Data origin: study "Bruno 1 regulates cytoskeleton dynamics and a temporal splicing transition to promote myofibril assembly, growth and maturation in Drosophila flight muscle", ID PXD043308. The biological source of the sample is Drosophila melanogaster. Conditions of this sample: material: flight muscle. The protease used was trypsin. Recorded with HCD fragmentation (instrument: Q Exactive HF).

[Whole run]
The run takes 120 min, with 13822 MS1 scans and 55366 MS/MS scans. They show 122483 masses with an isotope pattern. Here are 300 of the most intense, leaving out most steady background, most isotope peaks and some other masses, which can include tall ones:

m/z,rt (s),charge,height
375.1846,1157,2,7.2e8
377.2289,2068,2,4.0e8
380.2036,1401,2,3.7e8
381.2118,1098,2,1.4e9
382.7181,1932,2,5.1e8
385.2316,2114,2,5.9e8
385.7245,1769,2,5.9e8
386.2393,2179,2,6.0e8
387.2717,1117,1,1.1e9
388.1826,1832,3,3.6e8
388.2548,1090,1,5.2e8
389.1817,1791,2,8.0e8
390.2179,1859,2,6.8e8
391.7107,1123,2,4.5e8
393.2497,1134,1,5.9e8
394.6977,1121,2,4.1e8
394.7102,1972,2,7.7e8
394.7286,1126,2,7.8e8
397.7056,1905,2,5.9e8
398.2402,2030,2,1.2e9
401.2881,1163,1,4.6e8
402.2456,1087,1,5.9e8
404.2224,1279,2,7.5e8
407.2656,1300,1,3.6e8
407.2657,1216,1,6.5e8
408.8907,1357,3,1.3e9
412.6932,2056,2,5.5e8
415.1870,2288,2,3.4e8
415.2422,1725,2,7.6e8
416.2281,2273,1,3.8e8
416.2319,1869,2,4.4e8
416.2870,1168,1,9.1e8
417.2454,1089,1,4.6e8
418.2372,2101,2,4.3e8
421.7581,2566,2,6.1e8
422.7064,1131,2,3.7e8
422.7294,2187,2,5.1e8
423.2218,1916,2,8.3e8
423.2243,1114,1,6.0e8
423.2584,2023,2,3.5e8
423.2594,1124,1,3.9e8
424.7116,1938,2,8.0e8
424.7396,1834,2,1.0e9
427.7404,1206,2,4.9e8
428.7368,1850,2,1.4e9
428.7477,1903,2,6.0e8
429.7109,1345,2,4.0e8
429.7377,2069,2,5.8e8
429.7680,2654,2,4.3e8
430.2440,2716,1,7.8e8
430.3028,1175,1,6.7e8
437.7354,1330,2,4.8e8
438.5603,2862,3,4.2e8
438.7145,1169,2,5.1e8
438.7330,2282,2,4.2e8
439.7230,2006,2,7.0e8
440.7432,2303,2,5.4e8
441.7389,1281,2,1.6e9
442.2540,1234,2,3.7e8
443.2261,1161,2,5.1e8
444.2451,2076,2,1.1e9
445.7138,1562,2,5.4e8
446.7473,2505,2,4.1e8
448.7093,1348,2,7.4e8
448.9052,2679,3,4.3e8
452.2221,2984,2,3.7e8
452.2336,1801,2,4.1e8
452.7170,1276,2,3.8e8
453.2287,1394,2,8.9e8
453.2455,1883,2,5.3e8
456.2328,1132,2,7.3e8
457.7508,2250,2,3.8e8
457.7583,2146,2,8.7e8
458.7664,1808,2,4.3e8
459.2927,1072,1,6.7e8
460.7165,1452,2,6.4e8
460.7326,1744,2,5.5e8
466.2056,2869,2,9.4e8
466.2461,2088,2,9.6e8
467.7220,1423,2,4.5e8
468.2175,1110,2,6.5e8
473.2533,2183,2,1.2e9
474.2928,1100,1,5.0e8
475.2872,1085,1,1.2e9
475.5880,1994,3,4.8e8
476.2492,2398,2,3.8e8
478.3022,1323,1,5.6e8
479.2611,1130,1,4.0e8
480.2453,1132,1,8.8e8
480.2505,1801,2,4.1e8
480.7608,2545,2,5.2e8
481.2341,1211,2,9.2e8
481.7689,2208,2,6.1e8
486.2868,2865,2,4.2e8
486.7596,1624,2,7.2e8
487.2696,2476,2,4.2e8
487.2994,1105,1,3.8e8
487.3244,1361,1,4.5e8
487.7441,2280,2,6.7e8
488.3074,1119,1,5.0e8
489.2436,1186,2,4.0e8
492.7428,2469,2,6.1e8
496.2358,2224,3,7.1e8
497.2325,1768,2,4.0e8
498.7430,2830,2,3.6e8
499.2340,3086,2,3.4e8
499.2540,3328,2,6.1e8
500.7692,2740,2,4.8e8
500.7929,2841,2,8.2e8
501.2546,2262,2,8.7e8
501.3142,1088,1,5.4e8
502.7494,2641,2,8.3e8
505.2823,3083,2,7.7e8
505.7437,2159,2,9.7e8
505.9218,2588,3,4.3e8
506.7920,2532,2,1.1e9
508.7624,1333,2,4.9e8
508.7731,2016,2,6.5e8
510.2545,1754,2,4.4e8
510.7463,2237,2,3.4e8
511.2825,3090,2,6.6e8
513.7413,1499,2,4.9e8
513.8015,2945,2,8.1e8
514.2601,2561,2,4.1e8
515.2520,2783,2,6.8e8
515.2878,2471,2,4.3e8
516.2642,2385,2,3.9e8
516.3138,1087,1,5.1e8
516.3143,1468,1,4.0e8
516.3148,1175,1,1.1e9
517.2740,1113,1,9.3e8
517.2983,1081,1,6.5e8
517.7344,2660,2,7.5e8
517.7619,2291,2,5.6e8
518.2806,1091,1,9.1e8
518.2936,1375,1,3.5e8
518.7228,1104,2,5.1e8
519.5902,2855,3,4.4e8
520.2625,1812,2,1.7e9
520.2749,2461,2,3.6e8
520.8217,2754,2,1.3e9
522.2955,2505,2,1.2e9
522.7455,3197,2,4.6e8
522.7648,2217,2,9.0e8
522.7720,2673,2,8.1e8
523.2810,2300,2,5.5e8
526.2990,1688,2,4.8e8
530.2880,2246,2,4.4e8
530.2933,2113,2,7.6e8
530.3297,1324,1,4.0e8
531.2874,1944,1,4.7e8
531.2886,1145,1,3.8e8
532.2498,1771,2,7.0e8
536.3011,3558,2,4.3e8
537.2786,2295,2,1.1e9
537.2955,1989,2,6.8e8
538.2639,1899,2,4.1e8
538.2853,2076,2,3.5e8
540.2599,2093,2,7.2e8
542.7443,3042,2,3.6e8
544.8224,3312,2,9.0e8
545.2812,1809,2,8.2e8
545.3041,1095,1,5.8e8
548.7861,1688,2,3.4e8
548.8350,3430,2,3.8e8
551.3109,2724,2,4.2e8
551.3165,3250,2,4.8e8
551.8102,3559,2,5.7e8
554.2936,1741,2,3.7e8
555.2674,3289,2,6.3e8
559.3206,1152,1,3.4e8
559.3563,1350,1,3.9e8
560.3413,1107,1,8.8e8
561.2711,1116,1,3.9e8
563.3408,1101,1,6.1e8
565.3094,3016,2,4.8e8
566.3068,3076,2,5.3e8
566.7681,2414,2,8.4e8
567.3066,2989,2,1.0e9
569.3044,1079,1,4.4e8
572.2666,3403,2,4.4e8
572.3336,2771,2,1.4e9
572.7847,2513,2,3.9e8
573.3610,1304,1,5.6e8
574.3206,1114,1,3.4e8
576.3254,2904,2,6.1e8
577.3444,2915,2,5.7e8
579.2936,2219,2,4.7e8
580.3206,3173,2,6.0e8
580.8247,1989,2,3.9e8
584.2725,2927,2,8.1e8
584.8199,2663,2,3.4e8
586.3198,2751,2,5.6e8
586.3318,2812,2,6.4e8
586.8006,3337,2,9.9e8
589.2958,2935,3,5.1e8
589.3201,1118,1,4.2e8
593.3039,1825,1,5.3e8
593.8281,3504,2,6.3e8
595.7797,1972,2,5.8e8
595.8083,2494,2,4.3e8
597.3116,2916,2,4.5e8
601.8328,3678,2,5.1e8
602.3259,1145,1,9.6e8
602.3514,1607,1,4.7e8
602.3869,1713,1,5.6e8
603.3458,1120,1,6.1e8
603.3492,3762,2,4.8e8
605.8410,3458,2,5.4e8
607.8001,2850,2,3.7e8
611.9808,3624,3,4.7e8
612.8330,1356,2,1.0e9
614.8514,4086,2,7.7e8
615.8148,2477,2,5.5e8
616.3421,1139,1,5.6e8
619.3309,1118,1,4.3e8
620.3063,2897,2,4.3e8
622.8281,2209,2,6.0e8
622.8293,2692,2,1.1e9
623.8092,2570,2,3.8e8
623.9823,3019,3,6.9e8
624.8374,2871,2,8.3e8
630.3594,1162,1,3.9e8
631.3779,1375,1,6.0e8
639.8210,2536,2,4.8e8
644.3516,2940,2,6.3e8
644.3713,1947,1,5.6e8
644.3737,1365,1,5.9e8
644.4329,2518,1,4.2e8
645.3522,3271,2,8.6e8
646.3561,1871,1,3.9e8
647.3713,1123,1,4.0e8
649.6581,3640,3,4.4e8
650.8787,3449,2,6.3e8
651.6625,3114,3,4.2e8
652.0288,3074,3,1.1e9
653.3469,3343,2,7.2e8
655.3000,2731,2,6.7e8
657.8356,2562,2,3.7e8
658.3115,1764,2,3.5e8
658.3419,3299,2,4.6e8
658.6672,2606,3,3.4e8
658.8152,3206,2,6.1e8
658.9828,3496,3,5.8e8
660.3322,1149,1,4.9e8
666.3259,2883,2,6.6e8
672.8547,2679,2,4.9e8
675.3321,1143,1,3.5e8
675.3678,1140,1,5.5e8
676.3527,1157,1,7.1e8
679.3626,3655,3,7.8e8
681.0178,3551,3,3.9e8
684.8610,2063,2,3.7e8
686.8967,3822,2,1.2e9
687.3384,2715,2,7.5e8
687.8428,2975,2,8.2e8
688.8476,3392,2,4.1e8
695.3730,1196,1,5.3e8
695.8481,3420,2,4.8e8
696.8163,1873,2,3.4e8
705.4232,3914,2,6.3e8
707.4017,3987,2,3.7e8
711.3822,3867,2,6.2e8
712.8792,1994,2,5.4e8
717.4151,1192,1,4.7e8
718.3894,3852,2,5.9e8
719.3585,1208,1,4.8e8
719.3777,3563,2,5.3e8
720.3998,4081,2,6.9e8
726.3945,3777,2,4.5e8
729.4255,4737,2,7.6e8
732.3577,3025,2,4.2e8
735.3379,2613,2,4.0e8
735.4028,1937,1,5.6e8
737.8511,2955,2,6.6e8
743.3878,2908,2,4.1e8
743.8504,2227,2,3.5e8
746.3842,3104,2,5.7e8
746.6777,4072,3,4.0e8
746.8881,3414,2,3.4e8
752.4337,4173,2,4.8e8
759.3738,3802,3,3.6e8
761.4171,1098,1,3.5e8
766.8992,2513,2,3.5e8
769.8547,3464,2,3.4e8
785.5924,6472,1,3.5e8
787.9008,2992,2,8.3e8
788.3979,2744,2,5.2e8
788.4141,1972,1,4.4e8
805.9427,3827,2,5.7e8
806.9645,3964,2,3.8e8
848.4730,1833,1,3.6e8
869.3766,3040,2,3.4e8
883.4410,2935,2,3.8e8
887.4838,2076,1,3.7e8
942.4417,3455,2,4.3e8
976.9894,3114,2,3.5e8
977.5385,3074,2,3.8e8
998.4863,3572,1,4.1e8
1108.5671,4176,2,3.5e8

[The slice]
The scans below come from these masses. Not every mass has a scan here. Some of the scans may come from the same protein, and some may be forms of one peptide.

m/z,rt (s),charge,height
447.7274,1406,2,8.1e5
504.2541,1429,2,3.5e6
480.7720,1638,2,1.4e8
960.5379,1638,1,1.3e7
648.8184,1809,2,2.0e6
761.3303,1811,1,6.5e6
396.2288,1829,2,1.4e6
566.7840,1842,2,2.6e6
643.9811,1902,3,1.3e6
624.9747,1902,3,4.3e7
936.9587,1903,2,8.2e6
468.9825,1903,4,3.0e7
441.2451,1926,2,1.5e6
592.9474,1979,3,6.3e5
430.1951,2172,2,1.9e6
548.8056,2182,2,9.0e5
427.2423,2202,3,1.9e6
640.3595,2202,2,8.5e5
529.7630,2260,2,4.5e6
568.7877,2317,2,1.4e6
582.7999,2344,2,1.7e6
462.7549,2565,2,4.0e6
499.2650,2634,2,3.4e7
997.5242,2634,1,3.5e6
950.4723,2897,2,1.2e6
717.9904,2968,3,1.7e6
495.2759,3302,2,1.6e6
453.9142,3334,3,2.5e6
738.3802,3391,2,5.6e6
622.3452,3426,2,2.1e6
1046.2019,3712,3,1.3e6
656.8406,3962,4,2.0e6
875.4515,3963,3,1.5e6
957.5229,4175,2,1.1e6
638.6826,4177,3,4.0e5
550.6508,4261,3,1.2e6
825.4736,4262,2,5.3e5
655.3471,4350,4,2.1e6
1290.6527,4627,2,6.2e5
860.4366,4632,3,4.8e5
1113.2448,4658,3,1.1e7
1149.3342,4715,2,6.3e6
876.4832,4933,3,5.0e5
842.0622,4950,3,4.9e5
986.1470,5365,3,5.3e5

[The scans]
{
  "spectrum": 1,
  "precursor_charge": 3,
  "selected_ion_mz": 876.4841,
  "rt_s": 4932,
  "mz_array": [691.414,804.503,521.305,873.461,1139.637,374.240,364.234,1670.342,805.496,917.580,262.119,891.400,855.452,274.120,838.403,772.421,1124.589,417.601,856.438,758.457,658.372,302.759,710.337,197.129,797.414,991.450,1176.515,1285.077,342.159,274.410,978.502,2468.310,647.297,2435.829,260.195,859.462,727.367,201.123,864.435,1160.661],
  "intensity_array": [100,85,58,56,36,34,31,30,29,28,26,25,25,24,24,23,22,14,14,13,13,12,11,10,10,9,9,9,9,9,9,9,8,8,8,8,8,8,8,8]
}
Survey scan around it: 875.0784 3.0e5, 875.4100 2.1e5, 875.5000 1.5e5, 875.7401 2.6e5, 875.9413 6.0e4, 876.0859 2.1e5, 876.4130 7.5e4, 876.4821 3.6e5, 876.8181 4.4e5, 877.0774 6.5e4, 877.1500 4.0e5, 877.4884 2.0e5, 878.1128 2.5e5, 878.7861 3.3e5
Fragment assignments: 260.20 (y2); 262.12 (int(FN)); 364.23 (b3); 374.24 (y3); 521.31 (y4); 658.37 (b5); 691.41 (y6); 772.42 (b6); 804.50 (y7); 855.45 (b7-H2O); 856.44 (b7-NH3); 873.46 (b7); 917.58 (y8); 1124.59 (b10); 1160.66 (y10)
Proposed sequence: ILHFFNTPPGLTEDQLIGIFNIK
ID confidence: confident, 99%

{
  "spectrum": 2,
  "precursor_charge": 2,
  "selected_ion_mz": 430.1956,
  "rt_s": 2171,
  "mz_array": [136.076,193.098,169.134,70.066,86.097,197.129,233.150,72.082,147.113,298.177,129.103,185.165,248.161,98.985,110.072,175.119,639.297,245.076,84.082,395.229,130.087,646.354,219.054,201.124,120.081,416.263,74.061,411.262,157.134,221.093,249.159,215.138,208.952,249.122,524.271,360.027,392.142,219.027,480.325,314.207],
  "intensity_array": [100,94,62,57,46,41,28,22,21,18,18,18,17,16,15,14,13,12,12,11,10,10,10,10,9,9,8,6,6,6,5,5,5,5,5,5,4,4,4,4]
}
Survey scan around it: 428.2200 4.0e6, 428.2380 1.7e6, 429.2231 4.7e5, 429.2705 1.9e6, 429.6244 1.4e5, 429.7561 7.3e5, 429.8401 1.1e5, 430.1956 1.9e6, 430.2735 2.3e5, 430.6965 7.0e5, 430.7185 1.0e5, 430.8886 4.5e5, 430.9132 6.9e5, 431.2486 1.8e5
Fragment assignments: 74.06 (imm(T)); 84.08 (imm(K-NH3)); 120.08 (imm(F)); 129.10 (y1-H2O); 130.09 (y1-NH3); 136.08 (imm(Y)); 147.11 (y1); 193.10 (a2); 221.09 (b2); 248.16 (y2); 392.14 (int(DEF)); 395.23 (y3); 524.27 (y4); 639.30 (y5)
Proposed sequence: GYDEFTK
ID confidence: confident, 99%

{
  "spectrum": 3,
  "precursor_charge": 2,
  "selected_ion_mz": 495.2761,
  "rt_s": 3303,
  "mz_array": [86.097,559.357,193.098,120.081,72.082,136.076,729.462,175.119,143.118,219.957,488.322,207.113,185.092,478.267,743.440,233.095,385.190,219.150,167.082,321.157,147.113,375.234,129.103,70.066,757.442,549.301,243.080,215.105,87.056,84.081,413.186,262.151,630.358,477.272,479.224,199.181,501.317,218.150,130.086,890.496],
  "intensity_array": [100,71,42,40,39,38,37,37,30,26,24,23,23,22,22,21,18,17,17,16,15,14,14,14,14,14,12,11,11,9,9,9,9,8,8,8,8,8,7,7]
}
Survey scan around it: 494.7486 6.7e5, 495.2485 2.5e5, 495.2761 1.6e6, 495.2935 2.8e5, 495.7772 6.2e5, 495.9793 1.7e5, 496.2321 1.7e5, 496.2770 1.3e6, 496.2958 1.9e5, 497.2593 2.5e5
Fragment assignments: 86.10 (imm(L/I)); 175.12 (y1); 233.10 (a2); 243.08 (b2-H2O); 262.15 (y2); 375.23 (y3); 413.19 (b4-H2O); 488.32 (y4); 559.36 (y5); 729.46 (y7)
Proposed sequence: EMGIALLSR
ID confidence: confident, 99%

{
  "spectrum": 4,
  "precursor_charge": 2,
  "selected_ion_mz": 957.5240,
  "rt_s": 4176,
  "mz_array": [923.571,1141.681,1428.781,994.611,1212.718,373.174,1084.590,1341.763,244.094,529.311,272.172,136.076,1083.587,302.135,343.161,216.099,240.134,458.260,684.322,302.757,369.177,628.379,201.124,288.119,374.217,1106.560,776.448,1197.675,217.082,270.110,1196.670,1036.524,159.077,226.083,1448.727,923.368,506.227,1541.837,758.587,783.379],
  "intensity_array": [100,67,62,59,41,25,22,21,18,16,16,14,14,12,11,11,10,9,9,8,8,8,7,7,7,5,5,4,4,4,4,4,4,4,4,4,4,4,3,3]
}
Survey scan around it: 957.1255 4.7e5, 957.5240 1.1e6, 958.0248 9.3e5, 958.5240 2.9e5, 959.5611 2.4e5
Fragment assignments: 159.08 (b2); 201.12 (int(IS)); 217.08 (int(SE)); 240.13 (b3-H2O); 270.11 (int(SEA-H2O)); 272.17 (y2); 288.12 (int(SEA)); 302.14 (int(SVD)); 373.17 (b4); 529.31 (y5); 628.38 (y6); 684.32 (b7-H2O); 923.57 (y9); 994.61 (y10); 1141.68 (y11); 1212.72 (y12); 1341.76 (y13); 1428.78 (y14)
Proposed sequence: ASVDISEAFAPVVVSAVPR
ID confidence: confident, 99%

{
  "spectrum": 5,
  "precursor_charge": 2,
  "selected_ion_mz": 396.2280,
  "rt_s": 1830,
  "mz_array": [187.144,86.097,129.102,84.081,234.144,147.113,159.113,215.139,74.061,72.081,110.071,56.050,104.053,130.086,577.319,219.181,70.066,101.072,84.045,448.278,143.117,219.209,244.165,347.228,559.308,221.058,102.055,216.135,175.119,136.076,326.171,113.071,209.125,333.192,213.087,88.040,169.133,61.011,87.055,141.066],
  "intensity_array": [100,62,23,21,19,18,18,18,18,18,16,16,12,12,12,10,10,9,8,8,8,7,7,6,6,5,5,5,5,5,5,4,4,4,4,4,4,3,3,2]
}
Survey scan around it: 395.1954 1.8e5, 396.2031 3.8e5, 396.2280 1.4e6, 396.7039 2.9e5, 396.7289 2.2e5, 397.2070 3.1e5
Fragment assignments: 74.06 (a1); 84.05 (imm(E-H2O)); 84.08 (imm(K-NH3)); 86.10 (imm(L/I)); 102.06 (imm(E)); 129.10 (y1-H2O); 130.09 (y1-NH3); 147.11 (y1); 187.14 (a2); 215.14 (b2); 216.14 (y2-H2O); 234.14 (y2); 326.17 (b3-H2O); 347.23 (y3); 448.28 (y4); 559.31 (y5-H2O); 577.32 (y5)
Proposed sequence: TLETLSK
ID confidence: confident, 99%

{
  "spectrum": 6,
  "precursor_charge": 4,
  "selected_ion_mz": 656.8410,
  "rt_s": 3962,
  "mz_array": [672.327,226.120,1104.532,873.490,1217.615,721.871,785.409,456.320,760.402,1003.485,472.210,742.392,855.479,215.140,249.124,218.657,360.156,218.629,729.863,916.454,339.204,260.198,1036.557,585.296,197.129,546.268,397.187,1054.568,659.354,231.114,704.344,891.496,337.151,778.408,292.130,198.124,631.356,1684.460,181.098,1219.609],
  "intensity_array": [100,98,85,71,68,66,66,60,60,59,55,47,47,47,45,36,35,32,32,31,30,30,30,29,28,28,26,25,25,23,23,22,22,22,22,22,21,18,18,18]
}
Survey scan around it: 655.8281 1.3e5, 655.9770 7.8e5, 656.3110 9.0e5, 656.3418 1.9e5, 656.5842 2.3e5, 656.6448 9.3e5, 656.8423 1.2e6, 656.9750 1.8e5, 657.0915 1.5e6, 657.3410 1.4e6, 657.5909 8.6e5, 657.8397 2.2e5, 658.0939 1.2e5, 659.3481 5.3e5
Fragment assignments: 198.12 (int(QP-CO)); 215.14 (a2); 226.12 (int(QP)); 292.13 (int(YQ)); 339.20 (int(PQL)); 472.21 (y3); 546.27 (b5-H2O); 585.30 (y4); 659.35 (b6-H2O); 672.33 (y5); 721.87 (y12 2+); 760.40 (b7-H2O); 778.41 (b7); 785.41 (y6); 873.49 (b8-H2O); 891.50 (b8); 916.45 (y7); 1003.49 (y8); 1036.56 (b9-H2O); 1054.57 (b9); 1104.53 (y9); 1217.62 (y10)
Proposed sequence: ELSPHLTIYQPQLTSMLSIC(cam)HR
ID confidence: confident, 99%

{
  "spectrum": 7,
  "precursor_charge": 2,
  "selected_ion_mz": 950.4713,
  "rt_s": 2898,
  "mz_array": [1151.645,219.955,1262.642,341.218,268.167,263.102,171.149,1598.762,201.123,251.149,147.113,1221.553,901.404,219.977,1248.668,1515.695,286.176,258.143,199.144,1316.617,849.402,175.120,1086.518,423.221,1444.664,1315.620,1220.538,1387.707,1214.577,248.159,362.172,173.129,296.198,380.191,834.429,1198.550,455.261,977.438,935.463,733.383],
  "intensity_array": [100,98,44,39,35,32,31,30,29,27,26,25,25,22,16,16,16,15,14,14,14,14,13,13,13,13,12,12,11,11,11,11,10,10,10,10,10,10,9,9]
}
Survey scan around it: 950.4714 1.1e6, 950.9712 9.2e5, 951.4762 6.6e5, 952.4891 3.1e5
Fragment assignments: 147.11 (y1); 171.15 (a2); 199.14 (b2); 258.14 (y2-H2O); 268.17 (b3-H2O); 286.18 (b3); 423.22 (y3); 901.40 (y7); 1086.52 (y8); 1214.58 (y9); 1315.62 (y10); 1316.62 (y10 13C); 1444.66 (y11); 1515.70 (y12)
Proposed sequence: VVSVAETQK(cam)DESFFEK
ID confidence: likely, 70%
Next best: another sequence or form - unlikely, 30%

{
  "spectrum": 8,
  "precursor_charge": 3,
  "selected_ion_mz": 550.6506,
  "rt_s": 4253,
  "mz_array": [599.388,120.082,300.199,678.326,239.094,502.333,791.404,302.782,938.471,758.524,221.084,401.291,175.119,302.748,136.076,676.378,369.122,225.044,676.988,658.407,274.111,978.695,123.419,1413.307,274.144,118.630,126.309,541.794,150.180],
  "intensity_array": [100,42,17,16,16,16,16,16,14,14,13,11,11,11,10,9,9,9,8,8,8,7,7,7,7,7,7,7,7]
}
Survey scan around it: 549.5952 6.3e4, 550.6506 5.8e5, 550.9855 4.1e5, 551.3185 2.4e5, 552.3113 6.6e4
Fragment assignments: 120.08 (imm(F)); 175.12 (y1); 300.20 (y5 2+); 401.29 (y3); 502.33 (y4); 599.39 (y5); 676.38 (int(PNTHLI)); 678.33 (b6); 791.40 (b7); 938.47 (b8)
Proposed sequence: DPNTHLIFLPTLLR
ID confidence: confident, 99%

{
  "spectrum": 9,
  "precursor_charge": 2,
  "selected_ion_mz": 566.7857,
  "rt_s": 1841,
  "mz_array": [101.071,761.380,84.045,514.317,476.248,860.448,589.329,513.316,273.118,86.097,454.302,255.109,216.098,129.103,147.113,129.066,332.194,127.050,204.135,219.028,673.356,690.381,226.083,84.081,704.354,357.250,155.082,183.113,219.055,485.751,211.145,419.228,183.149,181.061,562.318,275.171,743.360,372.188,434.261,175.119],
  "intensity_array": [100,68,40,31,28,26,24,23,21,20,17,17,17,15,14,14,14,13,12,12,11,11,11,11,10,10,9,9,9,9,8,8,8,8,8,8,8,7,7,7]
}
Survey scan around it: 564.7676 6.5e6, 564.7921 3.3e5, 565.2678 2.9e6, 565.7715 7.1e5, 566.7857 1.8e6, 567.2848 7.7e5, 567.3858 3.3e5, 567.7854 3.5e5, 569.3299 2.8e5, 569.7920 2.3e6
Fragment assignments: 84.05 (imm(Q-NH3)); 84.08 (imm(K-NH3)); 86.10 (imm(L/I)); 101.07 (imm(Q)); 127.05 (b2-H2O); 129.07 (int(GA)); 129.10 (y1-H2O); 147.11 (y1); 204.14 (y2); 216.10 (int(SQ)); 255.11 (b3-H2O); 273.12 (b3); 275.17 (y3); 332.19 (y4); 372.19 (b4); 419.23 (y5); 476.25 (y6); 485.75 (y11-H2O 2+); 589.33 (y7); 704.35 (y8); 743.36 (y9-H2O); 761.38 (y9); 860.45 (y10)
Proposed sequence: GSQVGDLGSGAGK
ID confidence: confident, 99%

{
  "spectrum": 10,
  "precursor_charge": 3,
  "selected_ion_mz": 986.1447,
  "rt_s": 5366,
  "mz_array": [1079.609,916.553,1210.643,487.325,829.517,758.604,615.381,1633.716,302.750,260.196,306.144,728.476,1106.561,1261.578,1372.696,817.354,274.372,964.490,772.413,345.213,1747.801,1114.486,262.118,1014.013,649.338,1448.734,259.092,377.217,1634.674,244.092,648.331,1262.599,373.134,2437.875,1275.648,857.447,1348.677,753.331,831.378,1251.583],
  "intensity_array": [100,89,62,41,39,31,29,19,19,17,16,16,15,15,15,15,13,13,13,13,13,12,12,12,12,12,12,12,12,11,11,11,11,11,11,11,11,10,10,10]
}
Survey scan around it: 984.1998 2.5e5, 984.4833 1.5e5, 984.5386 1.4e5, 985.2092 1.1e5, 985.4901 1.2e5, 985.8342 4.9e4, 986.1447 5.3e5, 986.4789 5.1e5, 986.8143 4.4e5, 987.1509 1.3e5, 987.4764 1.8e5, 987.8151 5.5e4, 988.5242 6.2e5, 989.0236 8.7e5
Fragment assignments: 244.09 (int(NE)); 259.09 (int(EE)); 260.20 (y2); 262.12 (int(FN)); 373.13 (int(NEE)); 487.33 (y4); 615.38 (y5); 728.48 (y6); 817.35 (b14 2+); 829.52 (y7); 831.38 (b7); 916.55 (y8); 1079.61 (y9); 1114.49 (b10); 1210.64 (y10); 1261.58 (b11); 1633.72 (b14)
Proposed sequence: GLFNFDHPDAFNEELMYSTLQNILK
ID confidence: confident, 99%

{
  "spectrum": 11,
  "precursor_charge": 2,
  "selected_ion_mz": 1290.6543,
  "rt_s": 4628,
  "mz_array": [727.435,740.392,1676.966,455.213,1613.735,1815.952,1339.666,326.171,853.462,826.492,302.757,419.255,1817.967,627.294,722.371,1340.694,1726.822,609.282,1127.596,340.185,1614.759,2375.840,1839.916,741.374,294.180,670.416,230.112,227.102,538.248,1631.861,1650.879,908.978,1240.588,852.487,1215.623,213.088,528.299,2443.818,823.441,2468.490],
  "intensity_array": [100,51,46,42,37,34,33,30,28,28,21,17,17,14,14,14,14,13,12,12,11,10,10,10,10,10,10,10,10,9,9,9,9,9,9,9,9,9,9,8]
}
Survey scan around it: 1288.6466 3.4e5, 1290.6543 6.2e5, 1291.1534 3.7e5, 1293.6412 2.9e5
Fragment assignments: 213.09 (int(PD)); 227.10 (int(PE)); 326.17 (b3); 340.19 (int(PEL)); 455.21 (int(PDLE)); 627.29 (int(PDLETA)); 722.37 (b7-H2O); 727.44 (y6); 740.39 (b7); 826.49 (y7); 853.46 (b8); 1127.60 (y10); 1339.67 (y12); 1613.74 (y14); 1726.82 (y15); 1839.92 (y16)
Proposed sequence: IPDLETALLNC(cam)PDADDVPELLQK via the M+1 peak
ID confidence: probable, 90%

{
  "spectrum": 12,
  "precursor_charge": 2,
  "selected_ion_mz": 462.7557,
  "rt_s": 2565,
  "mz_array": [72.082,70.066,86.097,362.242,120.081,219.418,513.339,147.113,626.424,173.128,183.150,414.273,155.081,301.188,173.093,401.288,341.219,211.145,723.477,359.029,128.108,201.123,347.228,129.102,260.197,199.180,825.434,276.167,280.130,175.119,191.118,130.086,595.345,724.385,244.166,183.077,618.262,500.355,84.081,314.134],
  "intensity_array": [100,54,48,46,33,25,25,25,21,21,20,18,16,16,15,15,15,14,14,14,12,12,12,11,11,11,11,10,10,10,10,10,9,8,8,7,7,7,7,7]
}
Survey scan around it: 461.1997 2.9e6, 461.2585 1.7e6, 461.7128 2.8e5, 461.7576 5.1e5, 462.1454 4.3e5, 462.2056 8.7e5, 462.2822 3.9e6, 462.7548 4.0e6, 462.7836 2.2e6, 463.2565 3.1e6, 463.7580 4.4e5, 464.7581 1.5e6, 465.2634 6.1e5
Fragment assignments: 72.08 (imm(V)); 84.08 (imm(K-NH3)); 86.10 (imm(L/I)); 120.08 (imm(F)); 129.10 (y1-H2O); 130.09 (y1-NH3); 147.11 (y1); 173.13 (a2); 201.12 (b2); 260.20 (y2); 347.23 (y3); 595.35 (y5); 724.39 (y6); 825.43 (y7)
Proposed sequence: VTETFSLK
ID confidence: confident, 99%
Likely interfering peptide: EAPLVLGPK (2+, m/z 462.28): 244.17 (y2); 301.19 (y3); 414.27 (y4); 513.34 (y5); 626.42 (y6); 723.48 (y7)

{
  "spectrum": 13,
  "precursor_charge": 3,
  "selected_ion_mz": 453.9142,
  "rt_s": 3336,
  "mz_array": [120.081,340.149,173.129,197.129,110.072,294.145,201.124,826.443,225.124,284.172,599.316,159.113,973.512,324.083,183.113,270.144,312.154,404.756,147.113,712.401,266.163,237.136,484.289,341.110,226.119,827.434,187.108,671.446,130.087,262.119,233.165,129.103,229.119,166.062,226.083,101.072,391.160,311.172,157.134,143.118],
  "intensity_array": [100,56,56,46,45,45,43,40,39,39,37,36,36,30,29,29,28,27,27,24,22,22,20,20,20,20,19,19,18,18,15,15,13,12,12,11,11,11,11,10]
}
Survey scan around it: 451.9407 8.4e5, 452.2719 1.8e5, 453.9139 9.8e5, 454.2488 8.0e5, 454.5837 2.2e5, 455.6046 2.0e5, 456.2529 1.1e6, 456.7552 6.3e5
Fragment assignments: 110.07 (imm(H)); 120.08 (imm(F)); 129.10 (y1-H2O); 130.09 (y1-NH3); 147.11 (y1); 159.11 (a2); 187.11 (b2); 266.16 (y2-H2O); 284.17 (y2); 484.29 (y4); 599.32 (y5); 712.40 (y6); 826.44 (y7); 973.51 (y8)
Proposed sequence: VSSLFNLDSLHK
ID confidence: confident, 99%

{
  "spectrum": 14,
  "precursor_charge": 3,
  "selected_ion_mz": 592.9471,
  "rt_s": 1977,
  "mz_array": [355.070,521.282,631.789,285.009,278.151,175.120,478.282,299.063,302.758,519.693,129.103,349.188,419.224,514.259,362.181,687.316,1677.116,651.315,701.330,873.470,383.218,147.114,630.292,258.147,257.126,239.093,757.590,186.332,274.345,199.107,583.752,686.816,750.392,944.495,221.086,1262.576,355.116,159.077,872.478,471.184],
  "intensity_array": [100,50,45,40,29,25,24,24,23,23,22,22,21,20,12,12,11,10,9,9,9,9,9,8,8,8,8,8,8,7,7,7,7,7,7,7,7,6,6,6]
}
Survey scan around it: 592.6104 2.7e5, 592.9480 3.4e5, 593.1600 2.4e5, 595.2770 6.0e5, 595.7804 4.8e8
Fragment assignments: 159.08 (b2); 175.12 (y1); 258.15 (b3); 383.22 (y3); 514.26 (b5); 631.79 (b12 2+); 651.32 (y5); 686.82 (y12-H2O 2+); 687.32 (y12-NH3 2+); 750.39 (y6); 1262.58 (b12)
Proposed sequence: TGVQQPGENDVHMHAR via the M+1 peak
ID confidence: confident, 98%

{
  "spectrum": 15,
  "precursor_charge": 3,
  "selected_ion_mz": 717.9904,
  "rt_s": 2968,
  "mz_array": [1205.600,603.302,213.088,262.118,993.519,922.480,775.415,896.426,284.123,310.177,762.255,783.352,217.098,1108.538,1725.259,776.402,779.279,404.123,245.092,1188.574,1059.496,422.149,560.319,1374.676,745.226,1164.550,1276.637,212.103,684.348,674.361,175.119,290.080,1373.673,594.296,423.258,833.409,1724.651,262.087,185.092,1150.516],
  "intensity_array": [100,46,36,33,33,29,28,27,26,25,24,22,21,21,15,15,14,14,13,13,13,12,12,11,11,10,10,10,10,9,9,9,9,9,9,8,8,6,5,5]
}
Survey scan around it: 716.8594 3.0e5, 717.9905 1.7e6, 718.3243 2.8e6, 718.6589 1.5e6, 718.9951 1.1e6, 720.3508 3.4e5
Fragment assignments: 185.09 (int(PD-CO)); 212.10 (int(GGP)); 213.09 (int(PD)); 245.09 (b2-NH3); 262.09 (int(C(cam)E-CO)); 262.12 (b2); 284.12 (int(APD)); 290.08 (int(C(cam)E)); 310.18 (y2); 404.12 (int(NC(cam)E)); 422.15 (b3); 423.26 (y3); 560.32 (y4); 594.30 (y10-H2O 2+); 603.30 (y10 2+); 674.36 (y5); 762.26 (b7-NH3); 775.42 (y6); 779.28 (b7); 922.48 (y7); 993.52 (y8); 1108.54 (y9); 1188.57 (y10-NH3); 1205.60 (y10); 1276.64 (y11); 1373.67 (y12); 1374.68 (y12 13C)
Proposed sequence: FNC(cam)ENGGPAPDAFTNHIYK
ID confidence: confident, 99%

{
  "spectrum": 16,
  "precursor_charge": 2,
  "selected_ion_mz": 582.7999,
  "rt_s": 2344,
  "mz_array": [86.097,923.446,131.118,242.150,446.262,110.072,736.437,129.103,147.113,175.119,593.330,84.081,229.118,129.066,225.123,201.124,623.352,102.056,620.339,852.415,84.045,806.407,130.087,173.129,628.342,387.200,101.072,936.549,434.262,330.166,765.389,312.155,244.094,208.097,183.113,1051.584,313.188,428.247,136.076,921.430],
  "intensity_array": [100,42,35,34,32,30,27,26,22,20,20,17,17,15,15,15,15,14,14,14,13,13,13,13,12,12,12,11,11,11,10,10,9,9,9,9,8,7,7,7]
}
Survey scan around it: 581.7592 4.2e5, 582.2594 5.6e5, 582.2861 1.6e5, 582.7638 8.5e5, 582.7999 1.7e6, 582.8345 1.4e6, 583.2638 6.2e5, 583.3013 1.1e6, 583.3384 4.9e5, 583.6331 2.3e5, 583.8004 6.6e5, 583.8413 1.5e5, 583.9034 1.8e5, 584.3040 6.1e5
Fragment assignments: 84.05 (imm(Q-NH3)); 84.08 (imm(K-NH3)); 86.10 (imm(L/I)); 101.07 (imm(Q)); 129.10 (y1-H2O); 130.09 (y1-NH3); 147.11 (y1); 225.12 (b2-NH3); 242.15 (b2); 313.19 (b3); 428.25 (y4-H2O); 446.26 (y4); 593.33 (y5); 765.39 (y7); 852.42 (y8); 923.45 (y9)
Proposed sequence: LQASGDFPTTK
ID confidence: confident, 99%

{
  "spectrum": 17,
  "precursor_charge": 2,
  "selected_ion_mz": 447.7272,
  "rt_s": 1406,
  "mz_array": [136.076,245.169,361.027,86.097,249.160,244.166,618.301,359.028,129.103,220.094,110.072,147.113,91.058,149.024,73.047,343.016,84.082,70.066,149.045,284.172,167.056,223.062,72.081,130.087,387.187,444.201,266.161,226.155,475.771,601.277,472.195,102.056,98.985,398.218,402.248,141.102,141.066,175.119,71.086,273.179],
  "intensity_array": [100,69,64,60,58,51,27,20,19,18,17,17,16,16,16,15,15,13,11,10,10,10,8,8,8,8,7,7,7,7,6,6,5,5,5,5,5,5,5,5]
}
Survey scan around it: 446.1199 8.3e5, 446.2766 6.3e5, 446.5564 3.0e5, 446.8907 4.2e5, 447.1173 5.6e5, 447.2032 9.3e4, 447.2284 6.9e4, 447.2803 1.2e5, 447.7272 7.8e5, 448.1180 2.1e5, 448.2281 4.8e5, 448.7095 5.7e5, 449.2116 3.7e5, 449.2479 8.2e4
Fragment assignments: 84.08 (imm(K-NH3)); 86.10 (imm(L/I)); 110.07 (imm(H)); 129.10 (y1-H2O); 130.09 (y1-NH3); 136.08 (imm(Y)); 147.11 (y1); 249.16 (a2); 266.16 (y2-H2O); 284.17 (y2); 398.22 (y3); 472.20 (int(GYNH)); 601.28 (y5-NH3); 618.30 (y5)
Proposed sequence: YIGYNHK
ID confidence: probable, 95%

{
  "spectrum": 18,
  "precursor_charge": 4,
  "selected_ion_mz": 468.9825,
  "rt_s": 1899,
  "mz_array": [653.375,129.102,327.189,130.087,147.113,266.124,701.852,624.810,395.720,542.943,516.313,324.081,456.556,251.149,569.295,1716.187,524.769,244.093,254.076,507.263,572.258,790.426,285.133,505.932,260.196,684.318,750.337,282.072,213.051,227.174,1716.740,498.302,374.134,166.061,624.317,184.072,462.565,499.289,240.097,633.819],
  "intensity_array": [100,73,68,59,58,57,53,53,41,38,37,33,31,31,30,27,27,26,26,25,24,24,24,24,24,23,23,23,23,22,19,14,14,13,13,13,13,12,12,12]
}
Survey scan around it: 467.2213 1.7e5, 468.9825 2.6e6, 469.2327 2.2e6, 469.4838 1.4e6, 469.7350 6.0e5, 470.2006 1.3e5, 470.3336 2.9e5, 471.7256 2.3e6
Fragment assignments: 129.10 (y1-H2O); 130.09 (y1-NH3); 147.11 (y1); 213.05 (b2-NH3); 244.09 (int(DQ)); 251.15 (int(IH)); 260.20 (y2); 266.12 (int(HQ)); 285.13 (int(FH)); 327.19 (y5 2+); 395.72 (y6 2+); 498.30 (y4-H2O); 499.29 (y4-NH3); 505.93 (y12 3+); 507.26 (int(QIHQ)); 516.31 (y4); 524.77 (y8-H2O 2+); 569.30 (y9 2+); 624.32 (y10-H2O 2+); 624.81 (y10-NH3 2+); 653.38 (y5); 701.85 (y11 2+); 790.43 (y6)
Proposed sequence: NDQIHQAEFHHQQIK
ID confidence: confident, 99%

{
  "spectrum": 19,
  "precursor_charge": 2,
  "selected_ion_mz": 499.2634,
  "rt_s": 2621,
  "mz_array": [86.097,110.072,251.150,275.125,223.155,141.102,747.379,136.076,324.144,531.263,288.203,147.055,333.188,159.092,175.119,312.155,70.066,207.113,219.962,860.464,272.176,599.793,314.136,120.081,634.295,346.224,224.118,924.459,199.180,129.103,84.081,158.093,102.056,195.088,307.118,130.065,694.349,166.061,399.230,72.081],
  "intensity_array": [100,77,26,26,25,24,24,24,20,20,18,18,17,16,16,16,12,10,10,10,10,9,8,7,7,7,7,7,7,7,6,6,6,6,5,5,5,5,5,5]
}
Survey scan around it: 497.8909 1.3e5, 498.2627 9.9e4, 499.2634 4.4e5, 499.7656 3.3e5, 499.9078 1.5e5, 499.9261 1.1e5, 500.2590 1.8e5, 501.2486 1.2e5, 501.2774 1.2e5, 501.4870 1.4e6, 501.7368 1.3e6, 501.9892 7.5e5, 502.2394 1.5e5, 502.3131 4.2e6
Fragment assignments: 86.10 (imm(L/I)); 110.07 (imm(H)); 158.09 (y1-NH3); 159.09 (imm(W)); 175.12 (y1); 223.16 (a2); 251.15 (b2); 333.19 (y3); 346.22 (b3-H2O); 634.30 (y5); 747.38 (y6); 860.46 (y7)
Proposed sequence: HLLWDTGR
ID confidence: confident, 99%

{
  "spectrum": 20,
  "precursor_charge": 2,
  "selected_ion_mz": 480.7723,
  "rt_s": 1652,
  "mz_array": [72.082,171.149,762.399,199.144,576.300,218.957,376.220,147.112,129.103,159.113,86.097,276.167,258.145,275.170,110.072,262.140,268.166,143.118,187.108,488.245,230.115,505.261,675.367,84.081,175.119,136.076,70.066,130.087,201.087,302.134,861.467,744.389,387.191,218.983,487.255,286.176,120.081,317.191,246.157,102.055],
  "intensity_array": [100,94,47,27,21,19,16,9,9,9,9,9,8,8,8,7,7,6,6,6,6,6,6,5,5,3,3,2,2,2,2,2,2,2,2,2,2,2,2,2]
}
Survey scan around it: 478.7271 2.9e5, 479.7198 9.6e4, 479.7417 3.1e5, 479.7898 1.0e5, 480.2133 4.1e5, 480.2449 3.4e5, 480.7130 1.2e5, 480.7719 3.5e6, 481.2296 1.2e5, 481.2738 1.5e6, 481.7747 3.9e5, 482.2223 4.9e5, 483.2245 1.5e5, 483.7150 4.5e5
Fragment assignments: 72.08 (imm(V)); 84.08 (imm(K-NH3)); 102.06 (imm(E)); 129.10 (y1-H2O); 130.09 (y1-NH3); 147.11 (y1); 159.11 (int(VS-CO)); 171.15 (a2); 187.11 (int(VS)); 199.14 (b2); 201.09 (int(AE)); 230.12 (int(TQ)); 258.15 (y2-NH3); 268.17 (b3-H2O); 275.17 (y2); 286.18 (b3); 302.13 (int(AET)); 376.22 (y3); 487.26 (y4-H2O); 505.26 (y4); 576.30 (y5); 675.37 (y6); 744.39 (y7-H2O); 762.40 (y7); 861.47 (y8)
Proposed sequence: VVSVAETQK
ID confidence: confident, 99%

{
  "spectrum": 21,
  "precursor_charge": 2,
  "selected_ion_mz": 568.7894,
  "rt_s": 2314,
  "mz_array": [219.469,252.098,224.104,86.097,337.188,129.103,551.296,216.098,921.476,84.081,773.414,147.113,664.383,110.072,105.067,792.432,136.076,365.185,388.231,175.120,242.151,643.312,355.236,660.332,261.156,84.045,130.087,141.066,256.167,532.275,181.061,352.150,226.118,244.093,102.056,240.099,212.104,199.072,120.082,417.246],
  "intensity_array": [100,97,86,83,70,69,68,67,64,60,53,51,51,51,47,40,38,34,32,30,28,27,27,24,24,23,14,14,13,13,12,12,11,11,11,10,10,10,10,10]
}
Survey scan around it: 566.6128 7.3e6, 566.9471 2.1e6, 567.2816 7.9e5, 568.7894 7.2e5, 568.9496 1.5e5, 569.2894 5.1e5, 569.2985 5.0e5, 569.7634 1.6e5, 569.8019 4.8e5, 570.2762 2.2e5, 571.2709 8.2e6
Fragment assignments: 84.05 (imm(E-H2O)); 86.10 (imm(L/I)); 102.06 (imm(E)); 136.08 (imm(Y)); 175.12 (y1); 199.07 (b2-NH3); 216.10 (b2); 388.23 (y4); 551.30 (y5); 664.38 (y6); 792.43 (y7); 921.48 (y8)
Proposed sequence: SQEQLYGVGR
ID confidence: confident, 99%

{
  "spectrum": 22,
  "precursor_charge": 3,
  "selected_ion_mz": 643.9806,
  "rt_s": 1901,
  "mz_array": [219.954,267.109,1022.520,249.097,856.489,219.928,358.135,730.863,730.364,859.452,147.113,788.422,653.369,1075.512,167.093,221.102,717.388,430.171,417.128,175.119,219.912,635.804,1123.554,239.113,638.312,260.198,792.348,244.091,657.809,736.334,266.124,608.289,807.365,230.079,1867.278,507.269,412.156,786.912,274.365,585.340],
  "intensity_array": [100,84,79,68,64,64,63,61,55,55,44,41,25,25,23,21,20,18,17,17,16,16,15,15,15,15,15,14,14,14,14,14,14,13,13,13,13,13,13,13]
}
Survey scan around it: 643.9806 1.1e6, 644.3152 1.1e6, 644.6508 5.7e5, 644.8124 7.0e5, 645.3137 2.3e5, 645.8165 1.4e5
Against scan 18, this peptide measures about 57.02 Da heavier. The peaks in common include scan 18's y1, y2 and y5. Shifted by that mass, divided by the ion's charge: scan 18's y11 2+ to 730.36.
Fragment assignments: 147.11 (y1); 230.08 (b2); 260.20 (y2); 358.14 (b3); 507.27 (int(QIHQ)); 608.29 (b5); 638.31 (parent-NH3 3+); 653.37 (y5); 730.36 (y11 2+); 730.86 (y11 2+ 13C); 736.33 (b6); 786.91 (y12 2+); 807.37 (b7); 1123.55 (y8)
Proposed sequence: NDQIHQAEFH(cam)HQQIK
ID confidence: possible, 55%
Next best: NDQIHQAE(cam)FHHQQIK - unlikely, 20%; another sequence or form - unlikely, 25%

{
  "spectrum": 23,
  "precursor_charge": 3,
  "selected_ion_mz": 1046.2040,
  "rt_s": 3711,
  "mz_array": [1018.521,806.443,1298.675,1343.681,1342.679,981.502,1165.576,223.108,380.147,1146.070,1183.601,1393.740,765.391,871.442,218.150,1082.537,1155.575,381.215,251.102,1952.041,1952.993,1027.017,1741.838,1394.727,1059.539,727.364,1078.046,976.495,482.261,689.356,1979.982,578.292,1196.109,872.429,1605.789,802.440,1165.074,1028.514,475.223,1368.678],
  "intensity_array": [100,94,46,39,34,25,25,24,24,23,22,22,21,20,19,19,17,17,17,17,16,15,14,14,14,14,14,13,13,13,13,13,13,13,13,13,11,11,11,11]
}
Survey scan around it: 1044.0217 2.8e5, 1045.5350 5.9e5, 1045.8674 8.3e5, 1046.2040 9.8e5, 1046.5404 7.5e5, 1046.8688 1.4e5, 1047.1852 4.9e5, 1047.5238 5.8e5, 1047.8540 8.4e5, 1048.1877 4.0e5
Fragment assignments: 218.15 (y2); 381.22 (y3); 482.26 (y4); 578.29 (y10 2+); 727.36 (b8-H2O); 765.39 (y14 2+); 806.44 (y7); 871.44 (y16 2+); 976.50 (y18 2+); 981.50 (b10); 1018.52 (y9); 1027.02 (y19 2+); 1082.54 (b11); 1146.07 (y21 2+); 1155.58 (y10); 1165.07 (b23 2+); 1165.58 (b12-H2O); 1183.60 (b12); 1368.68 (b27-H2O 2+); 1393.74 (b14); 1605.79 (b16); 1741.84 (y16); 1979.98 (b20)
Proposed sequence: LGATESSVVHTTPLPDFGGLHPDPNLTYAK via the M+2 peak
ID confidence: probable, 90%

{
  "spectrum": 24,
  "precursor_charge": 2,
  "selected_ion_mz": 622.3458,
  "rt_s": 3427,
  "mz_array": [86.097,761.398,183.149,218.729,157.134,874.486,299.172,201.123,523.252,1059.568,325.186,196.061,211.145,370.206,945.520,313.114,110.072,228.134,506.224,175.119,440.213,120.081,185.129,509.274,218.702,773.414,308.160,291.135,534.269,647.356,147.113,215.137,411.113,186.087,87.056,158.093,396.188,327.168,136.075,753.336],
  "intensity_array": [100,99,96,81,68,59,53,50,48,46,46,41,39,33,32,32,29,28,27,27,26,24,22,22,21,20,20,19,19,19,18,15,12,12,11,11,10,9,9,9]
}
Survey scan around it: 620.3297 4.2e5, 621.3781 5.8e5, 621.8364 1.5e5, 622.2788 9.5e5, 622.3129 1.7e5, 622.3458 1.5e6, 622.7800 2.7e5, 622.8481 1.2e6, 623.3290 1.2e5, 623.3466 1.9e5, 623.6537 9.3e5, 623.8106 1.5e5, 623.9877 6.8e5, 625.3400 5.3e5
Fragment assignments: 86.10 (imm(L/I)); 87.06 (imm(N)); 157.13 (a2); 158.09 (y1-NH3); 175.12 (y1); 185.13 (b2); 186.09 (int(NA)); 228.13 (int(LN)); 299.17 (b3); 370.21 (b4); 534.27 (y4); 647.36 (y5); 761.40 (y6); 874.49 (y7); 945.52 (y8); 1059.57 (y9)
Proposed sequence: ALNAINLEMVR
ID confidence: confident, 99%

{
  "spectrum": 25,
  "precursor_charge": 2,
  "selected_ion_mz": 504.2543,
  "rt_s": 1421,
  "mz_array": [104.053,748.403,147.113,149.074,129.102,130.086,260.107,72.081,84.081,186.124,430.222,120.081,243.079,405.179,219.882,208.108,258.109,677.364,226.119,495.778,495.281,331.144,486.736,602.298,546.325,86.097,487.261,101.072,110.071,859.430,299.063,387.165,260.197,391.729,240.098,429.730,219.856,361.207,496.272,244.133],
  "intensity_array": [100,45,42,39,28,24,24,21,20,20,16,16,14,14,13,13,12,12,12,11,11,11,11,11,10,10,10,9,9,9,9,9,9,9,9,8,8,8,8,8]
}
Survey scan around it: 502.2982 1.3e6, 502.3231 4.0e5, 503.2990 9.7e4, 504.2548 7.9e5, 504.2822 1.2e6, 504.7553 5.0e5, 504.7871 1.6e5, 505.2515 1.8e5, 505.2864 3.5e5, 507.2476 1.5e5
Fragment assignments: none
Proposed sequence: unknown

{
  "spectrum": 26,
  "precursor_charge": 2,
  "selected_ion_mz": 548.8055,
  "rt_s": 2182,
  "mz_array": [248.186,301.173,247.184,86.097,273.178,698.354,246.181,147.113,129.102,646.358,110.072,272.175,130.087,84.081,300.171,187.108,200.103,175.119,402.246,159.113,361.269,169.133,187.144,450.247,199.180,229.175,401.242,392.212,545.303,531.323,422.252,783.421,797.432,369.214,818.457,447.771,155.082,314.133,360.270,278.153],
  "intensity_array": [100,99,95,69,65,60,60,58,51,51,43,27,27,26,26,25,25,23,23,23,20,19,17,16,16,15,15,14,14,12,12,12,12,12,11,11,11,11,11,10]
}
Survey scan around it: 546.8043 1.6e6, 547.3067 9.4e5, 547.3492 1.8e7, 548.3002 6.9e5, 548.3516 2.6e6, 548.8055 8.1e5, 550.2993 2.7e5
Fragment assignments: 84.08 (imm(K-NH3)); 86.10 (imm(L/I)); 110.07 (imm(H)); 129.10 (y1-H2O); 130.09 (y1-NH3); 147.11 (y1); 200.10 (b3); 278.15 (y2); 369.21 (int(PTGL)); 392.21 (y7 2+); 422.25 (a5); 450.25 (b5); 646.36 (y6); 783.42 (y7); 818.46 (b9)
Proposed sequence: GAAIHPTGLMK via the M+1 peak
ID confidence: confident, 99%

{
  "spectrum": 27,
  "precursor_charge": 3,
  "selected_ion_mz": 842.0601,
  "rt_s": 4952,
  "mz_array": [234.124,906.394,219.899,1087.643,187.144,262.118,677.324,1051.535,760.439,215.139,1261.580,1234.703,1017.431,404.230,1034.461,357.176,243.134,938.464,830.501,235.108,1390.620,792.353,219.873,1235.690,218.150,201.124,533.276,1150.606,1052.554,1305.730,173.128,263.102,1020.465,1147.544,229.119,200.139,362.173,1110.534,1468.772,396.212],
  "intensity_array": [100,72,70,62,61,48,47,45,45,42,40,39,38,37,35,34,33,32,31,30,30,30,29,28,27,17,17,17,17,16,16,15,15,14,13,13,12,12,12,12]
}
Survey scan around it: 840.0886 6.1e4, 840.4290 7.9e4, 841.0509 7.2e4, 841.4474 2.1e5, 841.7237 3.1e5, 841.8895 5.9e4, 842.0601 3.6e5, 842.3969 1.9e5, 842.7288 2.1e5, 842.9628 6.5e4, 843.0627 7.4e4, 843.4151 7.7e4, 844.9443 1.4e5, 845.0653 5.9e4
Fragment assignments: 200.14 (y2-H2O); 201.12 (y2-NH3); 215.14 (int(LE-CO)); 218.15 (y2); 229.12 (int(VE)); 234.12 (a2); 235.11 (int(FS)); 243.13 (int(LE)); 262.12 (b2); 357.18 (int(LEN)); 404.23 (y3); 533.28 (y4); 677.32 (y6); 792.35 (y7); 906.39 (y8); 1017.43 (y9-NH3); 1020.47 (b10); 1034.46 (y9); 1147.54 (y10); 1261.58 (y11); 1390.62 (y12)
Proposed sequence: NFSADSVEGILENLQNDGSEWAK via the M+1 peak
ID confidence: confident, 99%

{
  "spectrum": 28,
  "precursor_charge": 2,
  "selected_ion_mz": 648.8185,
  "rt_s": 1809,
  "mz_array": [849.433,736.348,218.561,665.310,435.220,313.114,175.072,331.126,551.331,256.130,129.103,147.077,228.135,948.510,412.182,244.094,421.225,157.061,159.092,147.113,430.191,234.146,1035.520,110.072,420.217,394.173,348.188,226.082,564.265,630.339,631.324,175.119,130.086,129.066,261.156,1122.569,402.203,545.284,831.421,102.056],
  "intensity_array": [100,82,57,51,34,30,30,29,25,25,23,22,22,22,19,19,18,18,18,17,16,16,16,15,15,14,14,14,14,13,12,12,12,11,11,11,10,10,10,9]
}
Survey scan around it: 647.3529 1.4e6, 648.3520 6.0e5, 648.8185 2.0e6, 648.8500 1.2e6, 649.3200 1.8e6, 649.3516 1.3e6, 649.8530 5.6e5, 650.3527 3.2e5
Fragment assignments: 102.06 (imm(E)); 129.10 (y1-H2O); 130.09 (y1-NH3); 147.08 (a2); 147.11 (y1); 157.06 (b2-H2O); 175.07 (b2); 244.09 (b3-H2O); 261.16 (y2); 331.13 (b4-H2O); 348.19 (y3); 430.19 (b5-H2O); 435.22 (y4); 564.27 (y5); 665.31 (y6); 736.35 (y7); 831.42 (y8-H2O); 849.43 (y8); 948.51 (y9); 1122.57 (y11)
Proposed sequence: SSSSVLATESSNK
ID confidence: confident, 99%

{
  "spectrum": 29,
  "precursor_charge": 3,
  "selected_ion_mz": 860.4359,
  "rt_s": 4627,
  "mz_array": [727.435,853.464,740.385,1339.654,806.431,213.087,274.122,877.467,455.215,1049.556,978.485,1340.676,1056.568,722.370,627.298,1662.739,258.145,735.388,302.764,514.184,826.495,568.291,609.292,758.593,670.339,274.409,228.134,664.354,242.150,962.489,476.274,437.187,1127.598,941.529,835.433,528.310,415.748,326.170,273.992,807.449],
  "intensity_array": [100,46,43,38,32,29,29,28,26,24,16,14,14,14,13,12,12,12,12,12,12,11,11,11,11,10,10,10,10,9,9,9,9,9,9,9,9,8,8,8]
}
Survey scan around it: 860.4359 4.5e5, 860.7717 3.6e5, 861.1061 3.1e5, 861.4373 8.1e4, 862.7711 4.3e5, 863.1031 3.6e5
Fragment assignments: 213.09 (int(PD)); 228.13 (int(LN)); 242.15 (int(LQ)); 258.15 (y2-NH3); 326.17 (b3); 455.22 (int(PDLE)); 568.29 (b5); 627.30 (int(PDLETA)); 670.34 (y12 2+); 722.37 (b7-H2O); 727.44 (y6); 740.39 (b7); 826.50 (y7); 853.46 (b8); 941.53 (y8); 1056.57 (y9); 1127.60 (y10); 1339.65 (y12)
Proposed sequence: IPDLETALLNC(cam)PDADDVPELLQK
ID confidence: probable, 90%

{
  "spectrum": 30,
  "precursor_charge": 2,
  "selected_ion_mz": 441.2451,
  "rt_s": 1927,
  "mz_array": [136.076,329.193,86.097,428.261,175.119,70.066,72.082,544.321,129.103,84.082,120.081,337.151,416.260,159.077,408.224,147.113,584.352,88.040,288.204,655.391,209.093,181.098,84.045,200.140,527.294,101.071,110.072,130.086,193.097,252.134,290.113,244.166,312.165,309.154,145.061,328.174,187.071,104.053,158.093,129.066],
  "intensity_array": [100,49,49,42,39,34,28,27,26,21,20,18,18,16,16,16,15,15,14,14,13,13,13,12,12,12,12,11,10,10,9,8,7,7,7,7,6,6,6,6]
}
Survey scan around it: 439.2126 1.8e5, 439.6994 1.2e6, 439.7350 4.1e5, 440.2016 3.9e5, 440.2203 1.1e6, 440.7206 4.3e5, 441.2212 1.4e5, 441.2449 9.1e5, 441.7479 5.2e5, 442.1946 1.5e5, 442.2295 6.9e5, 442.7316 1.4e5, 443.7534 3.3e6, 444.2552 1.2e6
Fragment assignments: 70.07 (imm(P)); 72.08 (imm(V)); 84.05 (imm(E-H2O)); 158.09 (y1-NH3); 175.12 (y1); 209.09 (b2-H2O); 312.17 (y3-NH3); 329.19 (y3); 337.15 (b4-H2O); 428.26 (y4); 584.35 (y6); 655.39 (y7)
Proposed sequence: EPAGVVPGR
ID confidence: confident, 99%

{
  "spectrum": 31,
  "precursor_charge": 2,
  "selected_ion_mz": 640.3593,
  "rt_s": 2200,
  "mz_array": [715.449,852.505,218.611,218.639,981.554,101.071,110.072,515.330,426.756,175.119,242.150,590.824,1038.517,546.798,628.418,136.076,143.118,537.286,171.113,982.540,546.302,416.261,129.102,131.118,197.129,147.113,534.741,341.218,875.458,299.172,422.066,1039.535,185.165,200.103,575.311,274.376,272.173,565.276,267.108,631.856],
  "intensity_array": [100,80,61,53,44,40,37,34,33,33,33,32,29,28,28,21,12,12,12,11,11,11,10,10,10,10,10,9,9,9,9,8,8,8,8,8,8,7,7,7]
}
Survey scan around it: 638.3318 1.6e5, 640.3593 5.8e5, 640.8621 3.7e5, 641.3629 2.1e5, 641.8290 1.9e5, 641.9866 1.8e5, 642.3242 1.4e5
Fragment assignments: 101.07 (imm(Q)); 110.07 (imm(H)); 143.12 (a2); 171.11 (b2); 175.12 (y1); 200.10 (int(AQ)); 242.15 (int(QI)); 267.11 (int(EH)); 299.17 (b3); 341.22 (int(IVQ)); 416.26 (y3); 426.76 (y7 2+); 515.33 (y4); 546.30 (y9-H2O 2+); 546.80 (y9-NH3 2+); 565.28 (b5); 590.82 (y10 2+); 628.42 (y5); 631.86 (parent-NH3 2+); 715.45 (y6); 852.51 (y7); 981.55 (y8)
Proposed sequence: VAQEHSIVQIR
ID confidence: confident, 99%

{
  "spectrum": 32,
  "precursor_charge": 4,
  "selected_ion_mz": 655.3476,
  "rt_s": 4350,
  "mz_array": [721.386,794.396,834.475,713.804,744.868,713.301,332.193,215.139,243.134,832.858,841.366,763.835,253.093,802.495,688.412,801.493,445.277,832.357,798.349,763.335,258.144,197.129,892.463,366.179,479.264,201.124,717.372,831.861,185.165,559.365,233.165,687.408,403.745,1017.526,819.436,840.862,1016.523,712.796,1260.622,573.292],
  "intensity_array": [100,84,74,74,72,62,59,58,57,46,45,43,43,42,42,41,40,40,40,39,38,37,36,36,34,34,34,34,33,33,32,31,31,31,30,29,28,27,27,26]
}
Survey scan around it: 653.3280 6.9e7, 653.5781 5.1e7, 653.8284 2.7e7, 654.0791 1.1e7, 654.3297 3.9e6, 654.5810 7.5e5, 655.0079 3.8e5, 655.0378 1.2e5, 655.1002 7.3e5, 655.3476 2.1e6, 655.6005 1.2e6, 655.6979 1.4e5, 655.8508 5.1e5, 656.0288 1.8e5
Fragment assignments: 215.14 (a2); 243.13 (b2); 258.14 (y2-H2O); 366.18 (int(IHD)); 479.26 (int(IIHD)); 573.29 (y9 2+); 721.39 (b6); 744.87 (y12 2+); 794.40 (y13 2+); 834.48 (b7); 892.46 (y15 2+); 1017.53 (y8); 1260.62 (y10)
Proposed sequence: IEIIHDIPVVDIDQLVRDEEEK via the M+1 peak
ID confidence: probable, 90%

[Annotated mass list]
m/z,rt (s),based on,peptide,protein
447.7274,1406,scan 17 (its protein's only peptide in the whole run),YIGYNHK,Tps1 (rests on one peptide)
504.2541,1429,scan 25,no label,-
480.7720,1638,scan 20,VVSVAETQK,SdhC
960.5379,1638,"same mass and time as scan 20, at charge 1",VVSVAETQK,SdhC
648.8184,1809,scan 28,SSSSVLATESSNK,Hibch
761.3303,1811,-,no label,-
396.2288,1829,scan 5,TLETLSK,Hibch
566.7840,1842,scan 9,GSQVGDLGSGAGK,ATP synthase F1 subunit epsilon (Q0E8X8)
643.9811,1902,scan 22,NDQIHQAEFH(cam)HQQIK (uncertain),"ATP synthase F1 subunit epsilon (Q0E8X8), if the peptide is right"
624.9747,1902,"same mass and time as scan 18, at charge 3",NDQIHQAEFHHQQIK,ATP synthase F1 subunit epsilon (Q0E8X8)
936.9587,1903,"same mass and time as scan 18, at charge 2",NDQIHQAEFHHQQIK,ATP synthase F1 subunit epsilon (Q0E8X8)
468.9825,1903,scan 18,NDQIHQAEFHHQQIK,ATP synthase F1 subunit epsilon (Q0E8X8)
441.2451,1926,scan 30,EPAGVVPGR,"Smooth, isoform T (A0A0B4K7I2)"
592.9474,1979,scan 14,TGVQQPGENDVHMHAR via the M+1 peak,"Smooth, isoform T (A0A0B4K7I2)"
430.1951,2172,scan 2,GYDEFTK,Thioredoxin domain-containing protein 17 (Q9VMQ9)
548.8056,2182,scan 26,GAAIHPTGLMK via the M+1 peak,"Smooth, isoform T (A0A0B4K7I2)"
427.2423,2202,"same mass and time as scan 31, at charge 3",VAQEHSIVQIR,"Uncharacterized protein, isoform G (M9NE59)"
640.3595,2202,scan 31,VAQEHSIVQIR,"Uncharacterized protein, isoform G (M9NE59)"
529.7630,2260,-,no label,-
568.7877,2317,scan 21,SQEQLYGVGR,"Uncharacterized protein, isoform G (M9NE59)"
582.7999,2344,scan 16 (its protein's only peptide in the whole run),LQASGDFPTTK,veli (rests on one peptide)
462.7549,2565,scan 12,VTETFSLK,"Uncharacterized protein, isoform G (M9NE59)"
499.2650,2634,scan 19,HLLWDTGR,SdhC
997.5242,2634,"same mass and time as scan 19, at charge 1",HLLWDTGR,SdhC
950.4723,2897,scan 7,VVSVAETQK(cam)DESFFEK (uncertain),"SdhC, if the peptide is right"
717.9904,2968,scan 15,FNC(cam)ENGGPAPDAFTNHIYK,Pgm1
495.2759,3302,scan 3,EMGIALLSR,TTLL4B
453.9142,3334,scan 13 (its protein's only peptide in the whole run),VSSLFNLDSLHK,dlg1 (or a close relative) (rests on one peptide)
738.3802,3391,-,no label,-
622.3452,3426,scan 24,ALNAINLEMVR,Hibch
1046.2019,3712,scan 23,LGATESSVVHTTPLPDFGGLHPDPNLTYAK via the M+2 peak,Pgm1
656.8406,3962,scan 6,ELSPHLTIYQPQLTSMLSIC(cam)HR,SdhC
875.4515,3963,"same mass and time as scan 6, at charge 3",ELSPHLTIYQPQLTSMLSIC(cam)HR,SdhC
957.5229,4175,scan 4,ASVDISEAFAPVVVSAVPR,"Uncharacterized protein, isoform G (M9NE59)"
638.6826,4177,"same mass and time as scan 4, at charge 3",ASVDISEAFAPVVVSAVPR,"Uncharacterized protein, isoform G (M9NE59)"
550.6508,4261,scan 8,DPNTHLIFLPTLLR,Thioredoxin domain-containing protein 17 (Q9VMQ9)
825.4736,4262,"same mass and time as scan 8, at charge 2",DPNTHLIFLPTLLR,Thioredoxin domain-containing protein 17 (Q9VMQ9)
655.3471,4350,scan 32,IEIIHDIPVVDIDQLVRDEEEK via the M+1 peak,"Uncharacterized protein, isoform G (M9NE59)"
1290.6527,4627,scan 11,IPDLETALLNC(cam)PDADDVPELLQK via the M+1 peak,Hibch
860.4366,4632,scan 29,IPDLETALLNC(cam)PDADDVPELLQK,Hibch
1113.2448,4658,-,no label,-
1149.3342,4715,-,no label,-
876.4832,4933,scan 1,ILHFFNTPPGLTEDQLIGIFNIK,"Smooth, isoform T (A0A0B4K7I2)"
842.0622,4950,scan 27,NFSADSVEGILENLQNDGSEWAK via the M+1 peak,Hibch
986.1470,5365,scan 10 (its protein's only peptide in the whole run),GLFNFDHPDAFNEELMYSTLQNILK,Uck (rests on one peptide)

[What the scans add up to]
- Scans 1, 14, 26 and 30: 4 peptides of Smooth, isoform T (sm, A0A0B4K7I2). These scans cover residues 35-50, 284-303 and 440-462 of its 552 residues.
- Scans 2 and 8: 2 peptides of Thioredoxin domain-containing protein 17 (cl, Q9VMQ9). These scans cover residues 9-15 and 87-100 of its 126 residues.
- Scans 4, 12, 21, 31 and 32: 5 peptides of Uncharacterized protein, isoform G (CG6239, M9NE59). These scans cover residues 347-357, 387-408, 584-591, 628-646 and 752-761 of its 2455 residues.
- Scans 5, 11, 24, 27, 28 and 29: 5 peptides of 3-hydroxyisobutyryl-CoA hydrolase, mitochondrial (Hibch, Q86BP1). These scans cover residues 43-55, 65-75, 227-249, 270-292 and 294-300 of its 386 residues.
- Scans 6, 19 and 20: 3 peptides of RH04289p (SdhC, Q8MYW1). These scans cover residues 31-39, 53-74 and 136-143 of its 171 residues. Scan 7 may belong here too.
- Scans 9 and 18: 2 peptides of ATP synthase F1 subunit epsilon (BcDNA:RE33866, Q0E8X8). These scans cover residues 23-35 and 75-89 of its 107 residues. Scan 22 may belong here too.
- Scans 15 and 23: 2 peptides of Phosphoglucomutase 1 (Pgm1, Q9VUY9). These scans cover residues 130-148 and 241-270 of its 560 residues.